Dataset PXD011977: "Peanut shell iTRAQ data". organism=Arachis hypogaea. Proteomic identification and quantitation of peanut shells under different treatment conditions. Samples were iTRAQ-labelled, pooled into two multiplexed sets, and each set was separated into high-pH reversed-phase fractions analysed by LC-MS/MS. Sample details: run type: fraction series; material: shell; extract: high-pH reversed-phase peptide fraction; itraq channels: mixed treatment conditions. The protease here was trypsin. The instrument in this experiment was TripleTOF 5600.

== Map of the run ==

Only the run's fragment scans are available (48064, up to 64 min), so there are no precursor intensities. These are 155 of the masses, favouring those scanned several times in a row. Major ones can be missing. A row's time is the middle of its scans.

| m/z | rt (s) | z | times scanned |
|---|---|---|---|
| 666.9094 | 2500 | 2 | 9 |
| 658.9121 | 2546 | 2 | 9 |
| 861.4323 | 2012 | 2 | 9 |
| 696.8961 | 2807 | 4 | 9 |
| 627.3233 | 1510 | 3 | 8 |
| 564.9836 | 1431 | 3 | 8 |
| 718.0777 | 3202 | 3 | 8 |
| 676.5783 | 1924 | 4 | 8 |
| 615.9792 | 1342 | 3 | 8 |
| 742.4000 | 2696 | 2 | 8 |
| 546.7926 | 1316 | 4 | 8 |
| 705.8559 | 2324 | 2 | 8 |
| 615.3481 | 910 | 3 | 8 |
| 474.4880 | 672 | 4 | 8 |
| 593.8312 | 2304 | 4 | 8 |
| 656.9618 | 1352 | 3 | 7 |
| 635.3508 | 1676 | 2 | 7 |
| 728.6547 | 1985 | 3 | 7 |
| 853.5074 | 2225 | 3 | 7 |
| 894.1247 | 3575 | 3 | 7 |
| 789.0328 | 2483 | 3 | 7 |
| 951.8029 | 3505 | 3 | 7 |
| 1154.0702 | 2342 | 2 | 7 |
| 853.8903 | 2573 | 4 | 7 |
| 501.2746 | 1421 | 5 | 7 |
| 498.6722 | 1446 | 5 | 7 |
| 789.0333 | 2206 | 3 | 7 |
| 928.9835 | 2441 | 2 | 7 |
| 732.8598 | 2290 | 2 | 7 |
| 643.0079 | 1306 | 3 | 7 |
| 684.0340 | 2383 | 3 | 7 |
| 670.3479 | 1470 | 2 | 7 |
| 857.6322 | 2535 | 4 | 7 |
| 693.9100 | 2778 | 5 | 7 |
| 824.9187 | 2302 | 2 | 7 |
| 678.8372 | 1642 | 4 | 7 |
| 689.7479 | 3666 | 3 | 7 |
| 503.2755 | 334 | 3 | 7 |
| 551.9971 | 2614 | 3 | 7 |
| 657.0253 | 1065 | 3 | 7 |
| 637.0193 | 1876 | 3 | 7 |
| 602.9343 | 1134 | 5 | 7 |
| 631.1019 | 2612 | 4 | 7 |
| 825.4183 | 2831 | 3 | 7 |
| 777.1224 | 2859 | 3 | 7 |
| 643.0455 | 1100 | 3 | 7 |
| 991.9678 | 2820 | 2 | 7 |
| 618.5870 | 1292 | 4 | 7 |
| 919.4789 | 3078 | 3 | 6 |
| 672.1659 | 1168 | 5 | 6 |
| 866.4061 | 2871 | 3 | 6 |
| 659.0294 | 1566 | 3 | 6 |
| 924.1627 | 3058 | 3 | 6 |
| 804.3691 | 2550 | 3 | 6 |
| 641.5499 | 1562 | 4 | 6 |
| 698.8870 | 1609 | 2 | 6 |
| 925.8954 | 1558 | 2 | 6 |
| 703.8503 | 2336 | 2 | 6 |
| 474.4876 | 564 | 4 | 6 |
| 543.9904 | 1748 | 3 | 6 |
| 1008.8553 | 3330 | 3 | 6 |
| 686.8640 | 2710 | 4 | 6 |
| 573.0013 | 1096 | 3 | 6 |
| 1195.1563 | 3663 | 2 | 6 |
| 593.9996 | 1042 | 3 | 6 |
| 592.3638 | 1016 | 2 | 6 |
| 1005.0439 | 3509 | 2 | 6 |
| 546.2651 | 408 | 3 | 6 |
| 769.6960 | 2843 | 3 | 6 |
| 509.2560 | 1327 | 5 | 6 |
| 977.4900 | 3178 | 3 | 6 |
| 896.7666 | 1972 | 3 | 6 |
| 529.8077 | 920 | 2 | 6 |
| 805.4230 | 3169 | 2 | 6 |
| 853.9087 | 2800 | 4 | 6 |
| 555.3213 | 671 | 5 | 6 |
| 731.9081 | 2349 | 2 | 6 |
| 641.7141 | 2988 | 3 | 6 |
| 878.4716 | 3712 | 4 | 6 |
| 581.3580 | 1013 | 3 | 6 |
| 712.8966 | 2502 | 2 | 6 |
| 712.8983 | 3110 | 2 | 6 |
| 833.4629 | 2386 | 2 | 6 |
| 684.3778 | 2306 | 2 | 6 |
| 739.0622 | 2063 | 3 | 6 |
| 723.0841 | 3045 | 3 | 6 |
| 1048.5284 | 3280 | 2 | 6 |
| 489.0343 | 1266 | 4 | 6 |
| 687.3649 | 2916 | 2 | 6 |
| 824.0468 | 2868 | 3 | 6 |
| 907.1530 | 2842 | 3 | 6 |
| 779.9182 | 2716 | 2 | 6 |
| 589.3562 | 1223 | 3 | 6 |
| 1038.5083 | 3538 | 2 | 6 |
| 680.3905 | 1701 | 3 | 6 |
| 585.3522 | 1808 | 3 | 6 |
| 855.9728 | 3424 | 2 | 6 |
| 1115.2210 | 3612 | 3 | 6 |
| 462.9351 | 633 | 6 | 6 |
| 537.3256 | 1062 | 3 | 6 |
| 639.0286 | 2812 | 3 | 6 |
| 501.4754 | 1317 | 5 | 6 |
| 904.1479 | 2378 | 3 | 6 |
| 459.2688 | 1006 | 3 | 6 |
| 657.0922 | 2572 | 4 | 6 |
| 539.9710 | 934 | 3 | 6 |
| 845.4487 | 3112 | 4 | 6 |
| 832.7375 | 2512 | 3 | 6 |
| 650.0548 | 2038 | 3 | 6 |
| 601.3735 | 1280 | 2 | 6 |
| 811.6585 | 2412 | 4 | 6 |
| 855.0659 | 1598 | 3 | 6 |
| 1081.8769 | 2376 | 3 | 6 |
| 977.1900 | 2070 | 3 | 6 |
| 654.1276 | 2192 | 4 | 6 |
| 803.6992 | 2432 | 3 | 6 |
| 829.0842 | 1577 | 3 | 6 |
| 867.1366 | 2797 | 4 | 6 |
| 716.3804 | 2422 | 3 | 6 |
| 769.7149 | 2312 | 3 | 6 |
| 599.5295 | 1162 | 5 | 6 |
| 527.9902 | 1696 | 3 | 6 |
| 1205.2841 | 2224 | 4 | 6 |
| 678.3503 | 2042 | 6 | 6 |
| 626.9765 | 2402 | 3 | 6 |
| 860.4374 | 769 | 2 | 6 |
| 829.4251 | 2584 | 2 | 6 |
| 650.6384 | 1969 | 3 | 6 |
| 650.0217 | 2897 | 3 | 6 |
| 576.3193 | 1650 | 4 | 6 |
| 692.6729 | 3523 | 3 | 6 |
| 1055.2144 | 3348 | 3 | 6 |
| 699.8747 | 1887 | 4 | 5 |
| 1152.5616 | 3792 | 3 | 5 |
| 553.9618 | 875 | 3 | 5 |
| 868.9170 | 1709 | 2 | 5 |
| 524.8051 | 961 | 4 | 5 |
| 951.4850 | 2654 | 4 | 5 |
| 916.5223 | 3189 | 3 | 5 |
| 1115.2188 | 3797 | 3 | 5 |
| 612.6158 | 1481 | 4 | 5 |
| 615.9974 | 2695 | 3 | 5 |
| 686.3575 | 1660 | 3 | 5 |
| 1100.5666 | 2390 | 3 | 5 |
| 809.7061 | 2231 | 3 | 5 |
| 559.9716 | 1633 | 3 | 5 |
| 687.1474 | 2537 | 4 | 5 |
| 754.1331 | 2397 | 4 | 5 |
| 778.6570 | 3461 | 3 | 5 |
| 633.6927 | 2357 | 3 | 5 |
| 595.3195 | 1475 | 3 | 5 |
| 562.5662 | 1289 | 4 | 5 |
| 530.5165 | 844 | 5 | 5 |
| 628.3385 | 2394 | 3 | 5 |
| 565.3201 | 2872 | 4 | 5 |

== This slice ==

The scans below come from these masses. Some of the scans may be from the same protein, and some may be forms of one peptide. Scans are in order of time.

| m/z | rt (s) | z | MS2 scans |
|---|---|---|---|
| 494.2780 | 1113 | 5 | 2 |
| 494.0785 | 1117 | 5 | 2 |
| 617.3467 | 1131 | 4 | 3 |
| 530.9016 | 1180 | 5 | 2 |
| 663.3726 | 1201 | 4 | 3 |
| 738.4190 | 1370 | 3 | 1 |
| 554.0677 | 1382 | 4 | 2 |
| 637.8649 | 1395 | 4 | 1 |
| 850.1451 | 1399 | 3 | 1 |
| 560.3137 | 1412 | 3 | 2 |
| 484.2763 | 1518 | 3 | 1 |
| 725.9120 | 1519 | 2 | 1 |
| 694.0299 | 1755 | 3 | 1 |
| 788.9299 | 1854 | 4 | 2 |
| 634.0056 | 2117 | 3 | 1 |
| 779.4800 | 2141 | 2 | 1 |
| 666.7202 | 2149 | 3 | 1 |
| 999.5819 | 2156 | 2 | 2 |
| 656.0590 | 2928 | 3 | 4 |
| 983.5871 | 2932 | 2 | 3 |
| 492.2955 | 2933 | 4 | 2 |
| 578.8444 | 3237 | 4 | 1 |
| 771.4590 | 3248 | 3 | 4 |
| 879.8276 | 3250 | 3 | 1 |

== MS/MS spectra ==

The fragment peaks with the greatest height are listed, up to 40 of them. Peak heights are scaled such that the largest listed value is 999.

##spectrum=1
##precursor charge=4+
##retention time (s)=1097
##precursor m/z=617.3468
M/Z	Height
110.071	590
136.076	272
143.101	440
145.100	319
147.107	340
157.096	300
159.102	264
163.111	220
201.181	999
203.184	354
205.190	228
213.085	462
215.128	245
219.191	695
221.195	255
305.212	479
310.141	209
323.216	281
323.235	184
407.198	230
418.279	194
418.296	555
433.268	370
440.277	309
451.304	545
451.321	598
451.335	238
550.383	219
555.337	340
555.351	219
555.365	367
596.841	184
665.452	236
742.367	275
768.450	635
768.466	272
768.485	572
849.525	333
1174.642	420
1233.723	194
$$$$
Proposed peptides:
#1 [iTRAQ8plex]-IHVNPPETVNPDPSTLK[iTRAQ8plex], 99%
Source protein: Uncharacterized protein (Ahy_A10g051146, A0A445BBP9)
Annotation: 110.071 imm(H) | 305.212 whole tag | 310.141 int PDP | 418.296 b1 | 433.268 b5++ | 451.321 y1 | 555.351 b2 | 596.841 b8++ | 665.452 y3 | 768.466 b4 | 849.525 y5 | 1174.642 b8-H2O

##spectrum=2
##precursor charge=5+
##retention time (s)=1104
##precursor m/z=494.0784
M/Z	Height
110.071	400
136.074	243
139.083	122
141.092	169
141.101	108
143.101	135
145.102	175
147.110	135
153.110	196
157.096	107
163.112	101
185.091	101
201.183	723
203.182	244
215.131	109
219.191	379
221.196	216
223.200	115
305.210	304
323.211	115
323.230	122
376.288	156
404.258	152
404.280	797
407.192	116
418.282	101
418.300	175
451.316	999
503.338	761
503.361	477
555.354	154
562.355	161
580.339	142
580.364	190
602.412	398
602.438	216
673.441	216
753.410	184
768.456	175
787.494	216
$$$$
Same neutral mass as scan 1, at another charge and at about the same time. Recurring here: that scan's b1, b2, b4 and y1.
Proposed peptides:
#1 [iTRAQ8plex]-IHVNPPETVNPDPSTLK[iTRAQ8plex], 90%
Source protein: Uncharacterized protein (Ahy_A10g051146, A0A445BBP9)
Annotation: 110.071 imm(H) | 305.210 whole tag | 418.300 b1 | 451.316 y1 | 555.354 b2 | 768.456 b4

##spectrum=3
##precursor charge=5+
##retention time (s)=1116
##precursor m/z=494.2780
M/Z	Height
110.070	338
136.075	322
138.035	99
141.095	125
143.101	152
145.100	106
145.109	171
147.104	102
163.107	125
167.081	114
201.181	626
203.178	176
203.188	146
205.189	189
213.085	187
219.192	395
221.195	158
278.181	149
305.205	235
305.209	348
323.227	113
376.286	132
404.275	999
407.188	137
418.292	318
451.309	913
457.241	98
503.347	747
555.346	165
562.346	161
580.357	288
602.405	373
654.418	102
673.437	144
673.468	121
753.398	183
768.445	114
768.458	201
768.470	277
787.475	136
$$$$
Proposed peptides:
#1 [iTRAQ8plex]-IHVNPPETVN[Deamidated]PDPSTLK[iTRAQ8plex], 25%
#2 [iTRAQ8plex]-IHVNPPETVNPDPSTLK[iTRAQ8plex] with an M+1 precursor, 5%
#3 something unlisted, 70%
Source protein: Uncharacterized protein (Ahy_A10g051146, A0A445BBP9), if the peptide is right
Annotation, assuming the first: 110.070 imm(H) | 278.181 b2++ | 305.209 whole tag | 418.292 b1 | 451.309 y1 | 555.346 b2 | 654.418 b3 | 753.398 y11++ | 768.470 b4

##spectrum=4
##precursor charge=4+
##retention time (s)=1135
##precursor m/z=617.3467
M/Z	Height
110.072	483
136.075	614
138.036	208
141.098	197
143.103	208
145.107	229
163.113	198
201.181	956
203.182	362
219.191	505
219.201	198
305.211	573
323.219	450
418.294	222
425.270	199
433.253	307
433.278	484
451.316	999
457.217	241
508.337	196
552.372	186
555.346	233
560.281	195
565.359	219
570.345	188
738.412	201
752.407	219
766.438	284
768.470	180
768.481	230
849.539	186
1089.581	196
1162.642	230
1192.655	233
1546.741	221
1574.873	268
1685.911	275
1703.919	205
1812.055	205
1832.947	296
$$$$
The same precursor as scan 1. The peaks in common include that scan's b1, b2, b4, y1 and y5.
Proposed peptides:
#1 [iTRAQ8plex]-IHVNPPETVNPDPSTLK[iTRAQ8plex], 90%
Source protein: Uncharacterized protein (Ahy_A10g051146, A0A445BBP9)
Annotation: 110.072 imm(H) | 305.211 whole tag | 418.294 b1 | 425.270 y5++ | 451.316 y1 | 555.346 b2 | 768.470 b4 | 849.539 y5 | 1192.655 b8

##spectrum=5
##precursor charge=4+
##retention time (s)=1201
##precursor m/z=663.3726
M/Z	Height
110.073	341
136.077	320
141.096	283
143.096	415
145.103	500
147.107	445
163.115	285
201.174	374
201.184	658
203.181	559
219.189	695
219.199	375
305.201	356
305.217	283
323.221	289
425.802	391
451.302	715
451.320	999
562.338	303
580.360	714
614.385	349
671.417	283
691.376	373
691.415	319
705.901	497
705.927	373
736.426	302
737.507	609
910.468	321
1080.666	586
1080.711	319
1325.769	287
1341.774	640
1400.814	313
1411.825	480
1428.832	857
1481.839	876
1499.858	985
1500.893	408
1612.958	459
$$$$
Proposed peptides:
#1 [iTRAQ8plex]-K[iTRAQ8plex]ITEFNSALQSDQEK[iTRAQ8plex], 99%
Source protein: Phospholipase A-2-activating protein (Ahy_B03g068150, A0A445A8S8)
Annotation: 425.802 b2++ | 451.320 y1 | 580.360 y2 | 614.385 b5++ | 705.901 b7-H2O++ | 737.507 b1 | 910.468 y5 | 1080.666 b4 | 1341.774 b6 | 1411.825 b7-NH3 | 1428.832 b7 | 1481.839 b8-H2O | 1499.858 b8 | 1612.958 b9

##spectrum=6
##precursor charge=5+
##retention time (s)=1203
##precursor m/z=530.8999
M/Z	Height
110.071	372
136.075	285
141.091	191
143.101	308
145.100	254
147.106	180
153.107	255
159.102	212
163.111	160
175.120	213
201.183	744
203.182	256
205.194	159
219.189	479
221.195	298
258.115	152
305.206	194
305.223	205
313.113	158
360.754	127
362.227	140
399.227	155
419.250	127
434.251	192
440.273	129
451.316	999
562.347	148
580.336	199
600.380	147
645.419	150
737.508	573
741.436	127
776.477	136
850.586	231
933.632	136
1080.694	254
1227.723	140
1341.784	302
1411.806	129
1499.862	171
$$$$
The same neutral mass as scan 5, in a different charge state and at about the same time. Recurring here: that scan's b1, b6, b8 and y1.
Proposed peptides:
#1 [iTRAQ8plex]-K[iTRAQ8plex]ITEFNSALQSDQEK[iTRAQ8plex], 90%
Source protein: Phospholipase A-2-activating protein (Ahy_B03g068150, A0A445A8S8)
Annotation: 451.316 y1 | 562.347 y2-H2O | 737.508 b1 | 741.436 b8-H2O++ | 850.586 b2 | 933.632 b3-H2O | 1080.694 b4 | 1341.784 b6 | 1411.806 b7-NH3 | 1499.862 b8

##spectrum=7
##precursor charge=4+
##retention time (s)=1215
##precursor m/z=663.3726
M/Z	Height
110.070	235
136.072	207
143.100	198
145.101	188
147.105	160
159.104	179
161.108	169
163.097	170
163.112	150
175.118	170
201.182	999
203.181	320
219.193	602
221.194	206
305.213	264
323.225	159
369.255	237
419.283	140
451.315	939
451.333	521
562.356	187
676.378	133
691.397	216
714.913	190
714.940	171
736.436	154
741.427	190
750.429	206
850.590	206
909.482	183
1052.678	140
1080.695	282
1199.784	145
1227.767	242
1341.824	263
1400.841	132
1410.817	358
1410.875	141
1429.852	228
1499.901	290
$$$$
Same neutral mass as scan 6, in a different charge state and at about the same time. The peaks in common include that scan's b2, b4 and y1.
Proposed peptides:
#1 [iTRAQ8plex]-K[iTRAQ8plex]ITEFNSALQSDQEK[iTRAQ8plex], 99%
Source protein: Phospholipase A-2-activating protein (Ahy_B03g068150, A0A445A8S8)
Annotation: 305.213 whole tag | 369.255 b1++ | 451.315 y1 | 562.356 y2-H2O | 691.397 y3-NH3 | 714.913 b7++ | 741.427 b8-H2O++ | 750.429 b8++ | 850.590 b2 | 1052.678 a4 | 1080.695 b4 | 1227.767 b5 | 1341.824 b6 | 1410.817 b7-H2O

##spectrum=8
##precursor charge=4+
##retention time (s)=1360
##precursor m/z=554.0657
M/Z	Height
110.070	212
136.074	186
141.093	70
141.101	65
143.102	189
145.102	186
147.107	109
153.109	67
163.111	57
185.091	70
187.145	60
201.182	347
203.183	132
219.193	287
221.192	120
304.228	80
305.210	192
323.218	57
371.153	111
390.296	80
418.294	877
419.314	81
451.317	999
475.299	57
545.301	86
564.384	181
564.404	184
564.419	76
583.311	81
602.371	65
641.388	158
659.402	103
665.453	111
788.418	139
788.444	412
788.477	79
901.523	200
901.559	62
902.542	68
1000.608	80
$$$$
Proposed peptides:
#1 [iTRAQ8plex]-LPSGELVTGSSDTTLK[iTRAQ8plex], 99%
Source protein: Phospholipase A-2-activating protein (Ahy_B03g068150, A0A445A8S8)
Annotation: 185.091 int PS | 305.210 whole tag | 371.153 int PSGE | 390.296 a1 | 418.294 b1 | 451.317 y1 | 564.404 y2 | 583.311 int PSGELV | 602.371 b3 | 641.388 b4-H2O | 659.402 b4 | 665.453 y3 | 788.444 b5 | 901.523 b6 | 1000.608 b7

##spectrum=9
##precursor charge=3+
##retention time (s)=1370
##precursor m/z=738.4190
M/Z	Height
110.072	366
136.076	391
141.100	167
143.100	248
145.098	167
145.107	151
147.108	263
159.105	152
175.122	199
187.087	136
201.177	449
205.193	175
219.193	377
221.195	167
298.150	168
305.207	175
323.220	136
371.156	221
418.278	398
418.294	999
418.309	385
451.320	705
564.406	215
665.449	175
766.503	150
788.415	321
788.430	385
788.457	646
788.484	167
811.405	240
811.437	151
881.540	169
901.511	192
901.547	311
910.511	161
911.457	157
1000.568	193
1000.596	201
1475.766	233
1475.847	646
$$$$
The same neutral mass as scan 8, in a different charge state and at about the same time. The peaks in common include that scan's b1, b5, b7, y1, y2 and y3.
Proposed peptides:
#1 [iTRAQ8plex]-LPSGELVTGSSDTTLK[iTRAQ8plex], 99%
Source protein: Phospholipase A-2-activating protein (Ahy_B03g068150, A0A445A8S8)
Annotation: 371.156 int PSGE | 418.294 b1 | 451.320 y1 | 564.406 y2 | 665.449 y3 | 766.503 y4 | 788.457 b5 | 881.540 y5 | 901.547 b6 | 1000.596 b7

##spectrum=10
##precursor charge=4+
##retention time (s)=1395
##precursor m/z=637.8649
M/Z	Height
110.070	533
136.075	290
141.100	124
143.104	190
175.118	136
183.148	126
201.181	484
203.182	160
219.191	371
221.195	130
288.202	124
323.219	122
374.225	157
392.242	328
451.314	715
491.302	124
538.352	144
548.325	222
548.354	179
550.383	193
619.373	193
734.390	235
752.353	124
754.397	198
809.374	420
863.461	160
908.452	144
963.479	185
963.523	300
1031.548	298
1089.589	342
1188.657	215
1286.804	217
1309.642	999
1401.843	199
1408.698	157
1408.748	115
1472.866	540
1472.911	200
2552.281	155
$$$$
Proposed peptides:
#1 [iTRAQ8plex]-SVGADTQIADGERLPLAVK[iTRAQ8plex], 99%
Source protein: Coatomer subunit beta' (Ahy_B09g094791, A0A444XC74)
Annotation: 392.242 b1 | 451.314 y1 | 491.302 b2 | 548.325 b3 | 550.383 y2 | 619.373 b4 | 734.390 b5 | 963.523 b7 | 1286.804 y9 | 1401.843 y10 | 1472.866 y11

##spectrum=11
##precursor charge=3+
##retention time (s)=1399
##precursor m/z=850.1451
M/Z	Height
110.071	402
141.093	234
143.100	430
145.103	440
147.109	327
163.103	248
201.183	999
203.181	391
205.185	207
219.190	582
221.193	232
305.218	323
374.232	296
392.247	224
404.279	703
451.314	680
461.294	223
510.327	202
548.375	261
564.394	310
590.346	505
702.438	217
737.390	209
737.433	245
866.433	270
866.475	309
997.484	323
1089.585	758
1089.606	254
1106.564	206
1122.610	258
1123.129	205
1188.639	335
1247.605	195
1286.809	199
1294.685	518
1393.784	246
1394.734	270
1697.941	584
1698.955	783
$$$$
Same neutral mass as scan 10, in a different charge state and at about the same time. Recurring here: scan 10's b1, y1 and y9.
Proposed peptides:
#1 [iTRAQ8plex]-SVGADTQIADGERLPLAVK[iTRAQ8plex], 60%
#2 something unlisted, 40%
Source protein: Coatomer subunit beta' (Ahy_B09g094791, A0A444XC74), if the peptide is right
Annotation: 392.247 b1 | 451.314 y1 | 1286.809 y9

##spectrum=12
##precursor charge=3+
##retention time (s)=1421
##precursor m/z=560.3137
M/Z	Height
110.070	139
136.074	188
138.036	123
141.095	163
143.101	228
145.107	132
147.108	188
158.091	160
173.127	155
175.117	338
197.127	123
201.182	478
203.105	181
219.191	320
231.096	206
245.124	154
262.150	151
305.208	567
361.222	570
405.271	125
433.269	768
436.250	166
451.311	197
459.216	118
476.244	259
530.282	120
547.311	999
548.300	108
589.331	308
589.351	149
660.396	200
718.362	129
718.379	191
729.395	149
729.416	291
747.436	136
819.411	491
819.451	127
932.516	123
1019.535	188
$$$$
Proposed peptides:
#1 [iTRAQ8plex]-QNLSLTELDVSR, 99%
Source protein: Phospholipase A-2-activating protein (Ahy_B03g068150, A0A445A8S8)
Annotation: 158.091 y1-NH3 | 175.117 y1 | 231.096 int TE | 245.124 y2-NH3 | 262.150 y2 | 361.222 y3 | 405.271 a1 | 433.269 b1 | 459.216 y4-NH3 | 476.244 y4 | 530.282 b2-NH3 | 547.311 b2 | 589.331 y5 | 660.396 b3 | 718.379 y6 | 729.416 b4-H2O | 747.436 b4 | 819.411 y7 | 932.516 y8 | 1019.535 y9

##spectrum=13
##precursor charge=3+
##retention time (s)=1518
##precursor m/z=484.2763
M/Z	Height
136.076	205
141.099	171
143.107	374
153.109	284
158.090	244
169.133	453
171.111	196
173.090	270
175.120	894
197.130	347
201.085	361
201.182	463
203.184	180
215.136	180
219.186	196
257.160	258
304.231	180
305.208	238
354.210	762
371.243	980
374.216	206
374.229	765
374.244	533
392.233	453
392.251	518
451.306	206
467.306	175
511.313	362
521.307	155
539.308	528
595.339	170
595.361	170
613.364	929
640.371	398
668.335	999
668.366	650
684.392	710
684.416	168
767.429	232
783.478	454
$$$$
Proposed peptides:
#1 [iTRAQ8plex]-SFEVAELPVR, 99%
Source protein: Coatomer subunit beta' (Ahy_B09g094791, A0A444XC74)
Annotation: 158.090 y1-NH3 | 175.120 y1 | 197.130 int PV | 257.160 y2-NH3 | 354.210 y3-NH3 | 371.243 y3 | 392.233 y7++ | 392.251 b1 | 467.306 y4-NH3 | 511.313 a2 | 521.307 b2-H2O | 539.308 b2 | 595.361 y5-H2O | 613.364 y5 | 640.371 a3 | 668.366 b3 | 684.392 y6 | 767.429 b4 | 783.478 y7

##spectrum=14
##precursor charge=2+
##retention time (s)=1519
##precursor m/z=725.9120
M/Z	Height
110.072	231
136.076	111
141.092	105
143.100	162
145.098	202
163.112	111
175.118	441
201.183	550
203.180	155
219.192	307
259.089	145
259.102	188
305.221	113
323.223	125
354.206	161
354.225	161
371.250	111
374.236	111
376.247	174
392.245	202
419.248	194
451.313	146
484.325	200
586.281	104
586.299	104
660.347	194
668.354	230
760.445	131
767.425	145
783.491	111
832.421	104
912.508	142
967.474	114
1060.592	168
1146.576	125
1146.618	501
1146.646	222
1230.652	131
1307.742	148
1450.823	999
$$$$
Same neutral mass as scan 13, in a different charge state and at about the same time. The peaks in common include scan 13's b1, b3, b4 and y1.
Proposed peptides:
#1 [iTRAQ8plex]-SFEVAELPVR, 99%
Source protein: Coatomer subunit beta' (Ahy_B09g094791, A0A444XC74)
Annotation: 175.118 y1 | 392.245 b1 | 484.325 y4 | 668.354 b3 | 767.425 b4 | 912.508 y8 | 1450.823 prec

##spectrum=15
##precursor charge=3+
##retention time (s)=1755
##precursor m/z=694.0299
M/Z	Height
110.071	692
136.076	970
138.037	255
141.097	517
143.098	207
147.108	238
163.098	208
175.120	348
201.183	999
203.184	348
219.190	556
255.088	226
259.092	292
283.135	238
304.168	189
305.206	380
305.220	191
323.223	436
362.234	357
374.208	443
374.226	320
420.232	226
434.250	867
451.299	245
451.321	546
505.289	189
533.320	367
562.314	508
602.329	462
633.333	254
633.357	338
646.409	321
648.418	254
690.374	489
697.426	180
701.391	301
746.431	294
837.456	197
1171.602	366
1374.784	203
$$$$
Proposed peptides:
#1 [iTRAQ8plex]-EQALYFDAHVLDAQR, 99%
Source protein: Homeobox domain-containing protein (Ahy_B03g066142, A0A445A3B1)
Annotation: 110.071 imm(H) | 136.076 imm(Y) | 175.120 y1 | 374.208 y3 | 434.250 b1 | 562.314 b2 | 602.329 y5 | 633.357 b3 | 701.391 y6 | 746.431 b4 | 1171.602 b7

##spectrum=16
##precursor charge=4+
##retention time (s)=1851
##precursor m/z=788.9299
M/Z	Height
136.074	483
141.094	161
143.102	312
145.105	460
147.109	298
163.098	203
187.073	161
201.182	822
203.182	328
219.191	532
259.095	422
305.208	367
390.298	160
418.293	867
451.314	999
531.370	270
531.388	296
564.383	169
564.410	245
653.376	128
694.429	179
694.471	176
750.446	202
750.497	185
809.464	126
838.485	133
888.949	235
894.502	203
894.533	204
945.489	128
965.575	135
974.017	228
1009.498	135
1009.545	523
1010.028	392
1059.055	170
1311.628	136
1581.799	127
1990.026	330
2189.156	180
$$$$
Proposed peptides:
#1 [iTRAQ8plex]-LLYGEEEGDNRPVIGAVAAGSGELK[iTRAQ8plex], 99%
Source protein: Probable Ufm1-specific protease (Ahy_A03g014004, A0A445DWP6)
Annotation: 136.074 imm(Y) | 187.073 int GE | 259.095 int EE | 390.298 a1 | 418.293 b1 | 451.314 y1 | 531.388 b2 | 564.410 y2 | 653.376 y17+++ | 888.949 b13++ | 894.533 y6 | 945.489 b14++ | 965.575 y7 | 974.017 b15++ | 1009.545 b6 | 1059.055 b17++

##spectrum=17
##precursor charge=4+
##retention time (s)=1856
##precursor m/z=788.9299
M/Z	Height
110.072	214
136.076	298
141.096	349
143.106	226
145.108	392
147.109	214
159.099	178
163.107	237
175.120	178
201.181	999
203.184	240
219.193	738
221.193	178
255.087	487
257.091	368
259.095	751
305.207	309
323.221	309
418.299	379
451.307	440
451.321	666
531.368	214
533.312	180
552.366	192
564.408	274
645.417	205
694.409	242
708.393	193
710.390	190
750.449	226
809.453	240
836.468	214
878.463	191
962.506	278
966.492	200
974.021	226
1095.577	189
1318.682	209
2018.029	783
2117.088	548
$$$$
The same precursor as scan 16 and at about the same time. The peaks in common include that scan's b1, b15++, y1 and y2.
Proposed peptides:
#1 [iTRAQ8plex]-LLYGEEEGDNRPVIGAVAAGSGELK[iTRAQ8plex], 90%
Source protein: Probable Ufm1-specific protease (Ahy_A03g014004, A0A445DWP6)
Annotation: 136.076 imm(Y) | 418.299 b1 | 451.321 y1 | 564.408 y2 | 974.021 b15++ | 2018.029 b16 | 2117.088 b17

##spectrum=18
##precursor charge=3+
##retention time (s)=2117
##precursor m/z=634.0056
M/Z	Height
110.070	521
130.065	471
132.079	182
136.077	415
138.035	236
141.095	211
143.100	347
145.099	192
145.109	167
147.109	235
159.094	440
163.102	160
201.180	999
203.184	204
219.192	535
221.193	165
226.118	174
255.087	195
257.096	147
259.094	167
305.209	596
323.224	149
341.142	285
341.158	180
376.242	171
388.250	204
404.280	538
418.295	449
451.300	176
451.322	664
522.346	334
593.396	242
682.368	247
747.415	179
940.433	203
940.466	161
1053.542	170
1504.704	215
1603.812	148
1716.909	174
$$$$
Proposed peptides:
#1 [iTRAQ8plex]-IVDDWTDWNK[iTRAQ8plex], 45%
#2 something unlisted, 55%
Source protein: 1,3-beta-glucan synthase (Ahy_A04g017064, A0A445D9U5), if the peptide is right
Annotation: 159.094 imm(W) | 418.295 b1 | 451.322 y1 | 747.415 b4

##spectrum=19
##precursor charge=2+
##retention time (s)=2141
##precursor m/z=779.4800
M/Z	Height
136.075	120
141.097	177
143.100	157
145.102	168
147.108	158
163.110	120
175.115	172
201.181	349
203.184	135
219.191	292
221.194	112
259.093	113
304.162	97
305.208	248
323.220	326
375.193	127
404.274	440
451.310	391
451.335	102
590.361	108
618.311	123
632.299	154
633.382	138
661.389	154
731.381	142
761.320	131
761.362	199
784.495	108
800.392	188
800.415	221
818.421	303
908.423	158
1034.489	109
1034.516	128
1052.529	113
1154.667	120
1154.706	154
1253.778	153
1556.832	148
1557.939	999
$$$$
Proposed peptides:
#1 [iTRAQ8plex]-VWAIGYLK[iTRAQ8plex], 99%
Source protein: Coatomer subunit beta' (Ahy_B09g094791, A0A444XC74)
Annotation: 136.075 imm(Y) | 305.208 whole tag | 404.274 b1 | 451.310 y1 | 590.361 b2 | 661.389 b3 | 784.495 y4 | 1154.706 y7

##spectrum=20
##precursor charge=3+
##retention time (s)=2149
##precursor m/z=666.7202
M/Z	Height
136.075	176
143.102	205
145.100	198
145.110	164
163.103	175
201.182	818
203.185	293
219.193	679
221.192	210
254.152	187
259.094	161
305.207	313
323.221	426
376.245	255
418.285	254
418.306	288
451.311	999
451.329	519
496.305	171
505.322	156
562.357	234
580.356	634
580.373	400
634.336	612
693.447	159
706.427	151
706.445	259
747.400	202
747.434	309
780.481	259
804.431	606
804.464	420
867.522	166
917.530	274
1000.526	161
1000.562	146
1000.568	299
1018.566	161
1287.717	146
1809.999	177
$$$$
Proposed peptides:
#1 [iTRAQ8plex]-AEELGLTLSSIEK[iTRAQ8plex], 99%
Source protein: Uncharacterized protein (Ahy_A05g022305, A0A445D0B3)
Annotation: 376.245 b1 | 451.311 y1 | 562.357 y2-H2O | 580.356 y2 | 634.336 b3 | 693.447 y3 | 747.400 b4 | 747.434 y11++ | 780.481 y4 | 804.431 b5 | 867.522 y5 | 917.530 b6 | 1000.562 b7-H2O | 1018.566 b7 | 1287.717 b10-H2O

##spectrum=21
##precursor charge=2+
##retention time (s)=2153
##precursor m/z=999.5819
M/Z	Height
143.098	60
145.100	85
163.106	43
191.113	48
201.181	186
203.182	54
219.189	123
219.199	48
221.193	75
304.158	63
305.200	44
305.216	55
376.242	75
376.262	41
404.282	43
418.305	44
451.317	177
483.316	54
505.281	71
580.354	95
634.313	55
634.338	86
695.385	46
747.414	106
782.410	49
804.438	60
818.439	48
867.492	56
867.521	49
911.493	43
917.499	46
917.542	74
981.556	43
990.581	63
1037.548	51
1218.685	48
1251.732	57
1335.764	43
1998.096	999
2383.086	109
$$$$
The same neutral mass as scan 20, at another charge and at about the same time. Shared peaks include that scan's b3, b4, b5, b6, y1, y2 and y5.
Proposed peptides:
#1 [iTRAQ8plex]-AEELGLTLSSIEK[iTRAQ8plex], 99%
Source protein: Uncharacterized protein (Ahy_A05g022305, A0A445D0B3)
Annotation: 451.317 y1 | 580.354 y2 | 634.338 b3 | 747.414 b4 | 804.438 b5 | 867.521 y5 | 917.542 b6 | 990.581 prec-H2O++ | 1218.685 b9 | 1251.732 y9

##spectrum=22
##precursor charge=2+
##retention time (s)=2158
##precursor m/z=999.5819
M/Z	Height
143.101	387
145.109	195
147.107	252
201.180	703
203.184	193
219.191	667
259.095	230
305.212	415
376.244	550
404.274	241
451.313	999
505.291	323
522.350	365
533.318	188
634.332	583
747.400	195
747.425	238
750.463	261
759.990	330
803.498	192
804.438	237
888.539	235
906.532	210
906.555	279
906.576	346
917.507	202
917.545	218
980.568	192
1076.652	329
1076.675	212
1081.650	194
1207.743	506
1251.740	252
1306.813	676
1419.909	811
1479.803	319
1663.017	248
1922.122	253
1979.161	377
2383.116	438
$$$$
Same precursor as scan 21 and at about the same time. Recurring here: scan 21's b3, b4, b5, y1 and y9.
Proposed peptides:
#1 [iTRAQ8plex]-AEELGLTLSSIEK[iTRAQ8plex], 99%
Source protein: Uncharacterized protein (Ahy_A05g022305, A0A445D0B3)
Annotation: 305.212 whole tag | 376.244 b1 | 451.313 y1 | 505.291 b2 | 634.332 b3 | 747.425 b4 | 804.438 b5 | 917.507 b6 | 1081.650 y7 | 1251.740 y9

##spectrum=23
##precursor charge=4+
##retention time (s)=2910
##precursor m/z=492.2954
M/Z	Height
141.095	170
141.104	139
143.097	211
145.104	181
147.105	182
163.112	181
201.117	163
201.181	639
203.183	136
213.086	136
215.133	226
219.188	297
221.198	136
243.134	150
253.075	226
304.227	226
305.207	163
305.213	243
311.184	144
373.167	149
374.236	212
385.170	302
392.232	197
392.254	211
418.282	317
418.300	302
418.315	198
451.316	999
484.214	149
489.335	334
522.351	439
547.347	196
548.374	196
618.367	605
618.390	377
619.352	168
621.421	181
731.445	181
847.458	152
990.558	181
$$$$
Proposed peptides:
#1 [iTRAQ8plex]-LAEIGSDIELVAK[iTRAQ8plex], 99%
Source protein: Phospholipase A-2-activating protein (Ahy_B03g068150, A0A445A8S8)
Annotation: 305.213 whole tag | 418.300 b1 | 451.316 y1 | 489.335 b2 | 522.351 y2 | 618.367 b3 | 621.421 y3 | 990.558 b7

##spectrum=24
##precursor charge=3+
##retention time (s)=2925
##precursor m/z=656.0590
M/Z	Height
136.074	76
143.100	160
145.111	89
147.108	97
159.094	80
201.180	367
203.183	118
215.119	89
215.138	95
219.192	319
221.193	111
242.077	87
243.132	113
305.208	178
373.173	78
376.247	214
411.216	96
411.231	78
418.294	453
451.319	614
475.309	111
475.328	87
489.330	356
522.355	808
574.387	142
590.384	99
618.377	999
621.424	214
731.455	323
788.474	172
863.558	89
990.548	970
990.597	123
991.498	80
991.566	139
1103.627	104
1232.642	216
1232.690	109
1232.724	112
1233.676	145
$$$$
Same neutral mass as scan 23, in a different charge state and at about the same time. The peaks in common include scan 23's b1, b2, b3, b7, y1, y2 and y3.
Proposed peptides:
#1 [iTRAQ8plex]-LAEIGSDIELVAK[iTRAQ8plex], 99%
Source protein: Phospholipase A-2-activating protein (Ahy_B03g068150, A0A445A8S8)
Annotation: 215.138 int EI-CO | 243.132 int EI | 373.173 int IGSD | 418.294 b1 | 451.319 y1 | 489.330 b2 | 522.355 y2 | 590.384 a3 | 618.377 b3 | 621.424 y3 | 731.455 b4 | 788.474 b5 | 863.558 y5 | 990.548 b7 | 1103.627 b8 | 1232.690 b9

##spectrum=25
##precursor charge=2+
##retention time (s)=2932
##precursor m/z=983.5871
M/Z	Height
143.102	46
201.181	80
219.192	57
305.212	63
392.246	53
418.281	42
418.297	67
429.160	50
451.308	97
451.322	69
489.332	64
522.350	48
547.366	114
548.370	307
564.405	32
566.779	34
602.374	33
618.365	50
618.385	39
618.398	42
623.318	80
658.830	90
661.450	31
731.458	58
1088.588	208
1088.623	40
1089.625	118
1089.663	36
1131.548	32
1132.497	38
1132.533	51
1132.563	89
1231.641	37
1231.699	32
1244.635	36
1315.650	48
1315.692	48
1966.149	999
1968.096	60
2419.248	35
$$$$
Same neutral mass as scan 24, in a different charge state and at about the same time. The peaks in common include scan 24's b1, b2, b3, b4, y1 and y2.
Proposed peptides:
#1 [iTRAQ8plex]-LAEIGSDIELVAK[iTRAQ8plex], 90%
Source protein: Phospholipase A-2-activating protein (Ahy_B03g068150, A0A445A8S8)
Annotation: 305.212 whole tag | 418.297 b1 | 451.322 y1 | 489.332 b2 | 522.350 y2 | 618.365 y9++ | 618.385 b3 | 731.458 b4

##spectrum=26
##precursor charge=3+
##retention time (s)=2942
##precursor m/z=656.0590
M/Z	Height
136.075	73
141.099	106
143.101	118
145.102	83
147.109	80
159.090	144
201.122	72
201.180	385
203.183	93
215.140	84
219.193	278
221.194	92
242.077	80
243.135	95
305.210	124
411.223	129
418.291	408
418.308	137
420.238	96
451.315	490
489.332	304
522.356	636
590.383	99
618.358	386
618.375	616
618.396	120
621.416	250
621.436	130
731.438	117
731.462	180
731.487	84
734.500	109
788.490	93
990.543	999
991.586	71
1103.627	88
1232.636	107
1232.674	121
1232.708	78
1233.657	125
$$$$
Same precursor as scan 24 and at about the same time. The peaks in common include that scan's b4, b5, b7, b8, b9, y1, y2 and y3.
Proposed peptides:
#1 [iTRAQ8plex]-LAEIGSDIELVAK[iTRAQ8plex], 99%
Source protein: Phospholipase A-2-activating protein (Ahy_B03g068150, A0A445A8S8)
Annotation: 215.140 int EI-CO | 243.135 int EI | 305.210 whole tag | 418.291 b1 | 451.315 y1 | 489.332 b2 | 522.356 y2 | 590.383 a3 | 618.358 y9++ | 618.375 b3 | 621.416 y3 | 731.462 b4 | 734.500 y4 | 788.490 b5 | 990.543 b7 | 1103.627 b8 | 1232.674 b9

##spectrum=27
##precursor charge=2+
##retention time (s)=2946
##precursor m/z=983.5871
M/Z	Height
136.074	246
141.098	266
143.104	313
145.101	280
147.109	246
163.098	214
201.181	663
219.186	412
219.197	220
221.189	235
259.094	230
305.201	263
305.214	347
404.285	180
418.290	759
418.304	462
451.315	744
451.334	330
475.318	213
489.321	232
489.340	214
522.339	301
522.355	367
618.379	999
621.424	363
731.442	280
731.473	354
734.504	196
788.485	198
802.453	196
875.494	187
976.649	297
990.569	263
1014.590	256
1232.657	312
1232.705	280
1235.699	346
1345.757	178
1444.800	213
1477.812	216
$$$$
Same precursor as scan 25 and at about the same time. Shared peaks include that scan's b1, b2, b3, b4, y1 and y2.
Proposed peptides:
#1 [iTRAQ8plex]-LAEIGSDIELVAK[iTRAQ8plex], 99%
Source protein: Phospholipase A-2-activating protein (Ahy_B03g068150, A0A445A8S8)
Annotation: 305.214 whole tag | 418.290 b1 | 451.315 y1 | 489.340 b2 | 522.355 y2 | 618.379 b3 | 621.424 y3 | 731.473 b4 | 734.504 y4 | 788.485 b5 | 976.649 y6 | 1232.657 b9 | 1235.699 y9 | 1345.757 b10 | 1444.800 b11

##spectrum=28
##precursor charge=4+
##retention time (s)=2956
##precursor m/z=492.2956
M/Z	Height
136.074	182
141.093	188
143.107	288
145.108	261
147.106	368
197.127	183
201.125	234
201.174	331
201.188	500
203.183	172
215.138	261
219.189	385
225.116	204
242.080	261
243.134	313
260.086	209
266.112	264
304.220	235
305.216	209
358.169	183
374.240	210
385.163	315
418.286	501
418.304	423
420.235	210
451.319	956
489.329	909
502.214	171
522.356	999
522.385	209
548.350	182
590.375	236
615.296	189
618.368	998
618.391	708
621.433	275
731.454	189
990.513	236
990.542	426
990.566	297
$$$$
The same precursor as scan 23. Recurring here: that scan's b1, b2, b3, b7, y1, y2 and y3.
Proposed peptides:
#1 [iTRAQ8plex]-LAEIGSDIELVAK[iTRAQ8plex], 99%
Source protein: Phospholipase A-2-activating protein (Ahy_B03g068150, A0A445A8S8)
Annotation: 260.086 int GSD | 418.304 b1 | 451.319 y1 | 489.329 b2 | 522.356 y2 | 590.375 a3 | 618.368 b3 | 621.433 y3 | 731.454 b4 | 990.542 b7

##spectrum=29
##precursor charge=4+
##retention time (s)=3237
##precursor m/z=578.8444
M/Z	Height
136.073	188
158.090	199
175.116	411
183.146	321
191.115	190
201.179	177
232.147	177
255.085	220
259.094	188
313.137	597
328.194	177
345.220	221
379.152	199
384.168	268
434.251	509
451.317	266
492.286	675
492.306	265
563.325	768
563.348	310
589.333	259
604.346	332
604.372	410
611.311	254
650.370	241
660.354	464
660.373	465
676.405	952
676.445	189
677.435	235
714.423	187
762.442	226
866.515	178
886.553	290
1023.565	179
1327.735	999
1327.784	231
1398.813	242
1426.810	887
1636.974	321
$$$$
Proposed peptides:
#1 [iTRAQ8plex]-ELGLPVREEVPILAFIGR, 99%
Source protein: starch synthase (Ahy_B10g105501, A0A444X849)
Annotation: 158.090 y1-NH3 | 175.116 y1 | 328.194 y3-NH3 | 345.220 y3 | 434.251 b1 | 492.286 y4 | 563.325 y5 | 589.333 y16+++ | 604.346 b3 | 611.311 int PVREE | 676.405 y6 | 762.442 b11++ | 866.515 b13-H2O++ | 886.553 y8 | 1327.735 b9 | 1398.813 a10 | 1426.810 b10 | 1636.974 b12

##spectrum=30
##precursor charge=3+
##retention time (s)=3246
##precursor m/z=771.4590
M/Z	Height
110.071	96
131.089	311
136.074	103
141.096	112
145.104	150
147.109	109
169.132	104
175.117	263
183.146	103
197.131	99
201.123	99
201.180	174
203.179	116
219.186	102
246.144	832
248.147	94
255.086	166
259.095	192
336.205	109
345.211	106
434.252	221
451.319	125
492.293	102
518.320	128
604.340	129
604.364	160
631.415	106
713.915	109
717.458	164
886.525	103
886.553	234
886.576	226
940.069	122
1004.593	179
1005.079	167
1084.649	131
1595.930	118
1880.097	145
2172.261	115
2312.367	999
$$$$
The same neutral mass as scan 29, at another charge and at about the same time. Recurring here: scan 29's b1, y1, y4 and y8.
Proposed peptides:
#1 [iTRAQ8plex]-ELGLPVREEVPILAFIGR, 90%
Source protein: starch synthase (Ahy_B10g105501, A0A444X849)
Annotation: 175.117 y1 | 434.252 b1 | 492.293 y4 | 604.364 b3 | 713.915 b10++ | 717.458 b4 | 886.553 y8 | 940.069 y17++ | 1595.930 y14 | 2312.367 prec

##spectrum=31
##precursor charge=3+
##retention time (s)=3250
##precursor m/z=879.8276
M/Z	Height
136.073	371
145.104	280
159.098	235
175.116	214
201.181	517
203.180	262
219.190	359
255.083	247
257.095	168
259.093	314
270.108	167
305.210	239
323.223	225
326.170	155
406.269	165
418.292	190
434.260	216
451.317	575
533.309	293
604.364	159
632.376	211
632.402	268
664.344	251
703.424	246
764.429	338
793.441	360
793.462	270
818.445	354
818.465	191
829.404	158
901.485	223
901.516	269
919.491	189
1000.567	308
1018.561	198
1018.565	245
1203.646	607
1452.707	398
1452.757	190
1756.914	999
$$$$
Proposed peptides:
#1 [iTRAQ8plex]-EVVADTVNALILSTNPNMK[iTRAQ8plex], 99%
Source protein: B30.2/SPRY domain-containing protein (Ahy_A03g015836, A0A445E1L0)
Annotation: 305.210 whole tag | 434.260 b1 | 451.317 y1 | 632.402 b3 | 703.424 b4 | 793.462 y4 | 818.465 b5 | 901.485 b6-H2O | 901.516 y14-H2O++ | 919.491 b6 | 1000.567 b7-H2O | 1018.565 b7 | 1203.646 b9

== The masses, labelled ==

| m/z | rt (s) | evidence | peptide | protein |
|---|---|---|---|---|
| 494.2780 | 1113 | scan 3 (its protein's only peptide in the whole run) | [iTRAQ8plex]-IHVNPPETVN[Deamidated]PDPSTLK[iTRAQ8plex] (only a guess) | Uncharacterized protein (A0A445BBP9), if the peptide is right (rests on one peptide) |
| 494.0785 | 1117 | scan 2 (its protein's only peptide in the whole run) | [iTRAQ8plex]-IHVNPPETVNPDPSTLK[iTRAQ8plex] | Uncharacterized protein (A0A445BBP9) (rests on one peptide) |
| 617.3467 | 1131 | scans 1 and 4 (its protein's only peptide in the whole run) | [iTRAQ8plex]-IHVNPPETVNPDPSTLK[iTRAQ8plex] | Uncharacterized protein (A0A445BBP9) (rests on one peptide) |
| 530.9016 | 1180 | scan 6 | [iTRAQ8plex]-K[iTRAQ8plex]ITEFNSALQSDQEK[iTRAQ8plex] | Phospholipase A-2-activating protein (A0A445A8S8) |
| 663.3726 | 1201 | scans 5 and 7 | [iTRAQ8plex]-K[iTRAQ8plex]ITEFNSALQSDQEK[iTRAQ8plex] | Phospholipase A-2-activating protein (A0A445A8S8) |
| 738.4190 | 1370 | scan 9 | [iTRAQ8plex]-LPSGELVTGSSDTTLK[iTRAQ8plex] | Phospholipase A-2-activating protein (A0A445A8S8) |
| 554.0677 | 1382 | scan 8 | [iTRAQ8plex]-LPSGELVTGSSDTTLK[iTRAQ8plex] | Phospholipase A-2-activating protein (A0A445A8S8) |
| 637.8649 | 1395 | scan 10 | [iTRAQ8plex]-SVGADTQIADGERLPLAVK[iTRAQ8plex] | Coatomer subunit beta' (A0A444XC74) |
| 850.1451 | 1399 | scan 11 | [iTRAQ8plex]-SVGADTQIADGERLPLAVK[iTRAQ8plex] (uncertain) | Coatomer subunit beta' (A0A444XC74), if the peptide is right |
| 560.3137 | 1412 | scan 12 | [iTRAQ8plex]-QNLSLTELDVSR | Phospholipase A-2-activating protein (A0A445A8S8) |
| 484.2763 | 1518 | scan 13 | [iTRAQ8plex]-SFEVAELPVR | Coatomer subunit beta' (A0A444XC74) |
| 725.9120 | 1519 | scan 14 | [iTRAQ8plex]-SFEVAELPVR | Coatomer subunit beta' (A0A444XC74) |
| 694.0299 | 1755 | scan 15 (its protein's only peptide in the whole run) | [iTRAQ8plex]-EQALYFDAHVLDAQR | Homeobox domain-containing protein (A0A445A3B1) (rests on one peptide) |
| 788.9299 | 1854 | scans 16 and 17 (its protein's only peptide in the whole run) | [iTRAQ8plex]-LLYGEEEGDNRPVIGAVAAGSGELK[iTRAQ8plex] | Probable Ufm1-specific protease (A0A445DWP6) (rests on one peptide) |
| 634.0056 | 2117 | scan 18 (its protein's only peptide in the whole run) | [iTRAQ8plex]-IVDDWTDWNK[iTRAQ8plex] (only a guess) | 1,3-beta-glucan synthase (A0A445D9U5), if the peptide is right (rests on one peptide) |
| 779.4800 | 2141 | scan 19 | [iTRAQ8plex]-VWAIGYLK[iTRAQ8plex] | Coatomer subunit beta' (A0A444XC74) |
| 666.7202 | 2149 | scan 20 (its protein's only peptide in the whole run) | [iTRAQ8plex]-AEELGLTLSSIEK[iTRAQ8plex] | Uncharacterized protein (A0A445D0B3) (rests on one peptide) |
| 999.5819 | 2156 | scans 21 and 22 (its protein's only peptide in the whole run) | [iTRAQ8plex]-AEELGLTLSSIEK[iTRAQ8plex] | Uncharacterized protein (A0A445D0B3) (rests on one peptide) |
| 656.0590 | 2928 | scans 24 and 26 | [iTRAQ8plex]-LAEIGSDIELVAK[iTRAQ8plex] | Phospholipase A-2-activating protein (A0A445A8S8) |
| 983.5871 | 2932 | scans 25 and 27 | [iTRAQ8plex]-LAEIGSDIELVAK[iTRAQ8plex] | Phospholipase A-2-activating protein (A0A445A8S8) |
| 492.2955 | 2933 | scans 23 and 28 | [iTRAQ8plex]-LAEIGSDIELVAK[iTRAQ8plex] | Phospholipase A-2-activating protein (A0A445A8S8) |
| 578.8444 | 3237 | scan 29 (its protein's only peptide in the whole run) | [iTRAQ8plex]-ELGLPVREEVPILAFIGR | starch synthase (A0A444X849) (rests on one peptide) |
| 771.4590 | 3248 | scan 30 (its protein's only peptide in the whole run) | [iTRAQ8plex]-ELGLPVREEVPILAFIGR | starch synthase (A0A444X849) (rests on one peptide) |
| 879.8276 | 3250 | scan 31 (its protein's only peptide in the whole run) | [iTRAQ8plex]-EVVADTVNALILSTNPNMK[iTRAQ8plex] | B30.2/SPRY domain-containing protein (A0A445E1L0) (rests on one peptide) |

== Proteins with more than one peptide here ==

- Scans 5, 6, 7, 8, 9, 12, 23, 24, 25, 26, 27 and 28: 4 peptides of Phospholipase A-2-activating protein (Ahy_B03g068150, A0A445A8S8). These scans cover residues 158-173, 592-618 and 832-844 of its 846 residues.
- Scans 10, 13, 14 and 19: 3 peptides of Coatomer subunit beta' (Ahy_B09g094791, A0A444XC74). These scans cover residues 89-98, 311-318 and 366-384 of its 947 residues. Scan 11 may belong here too.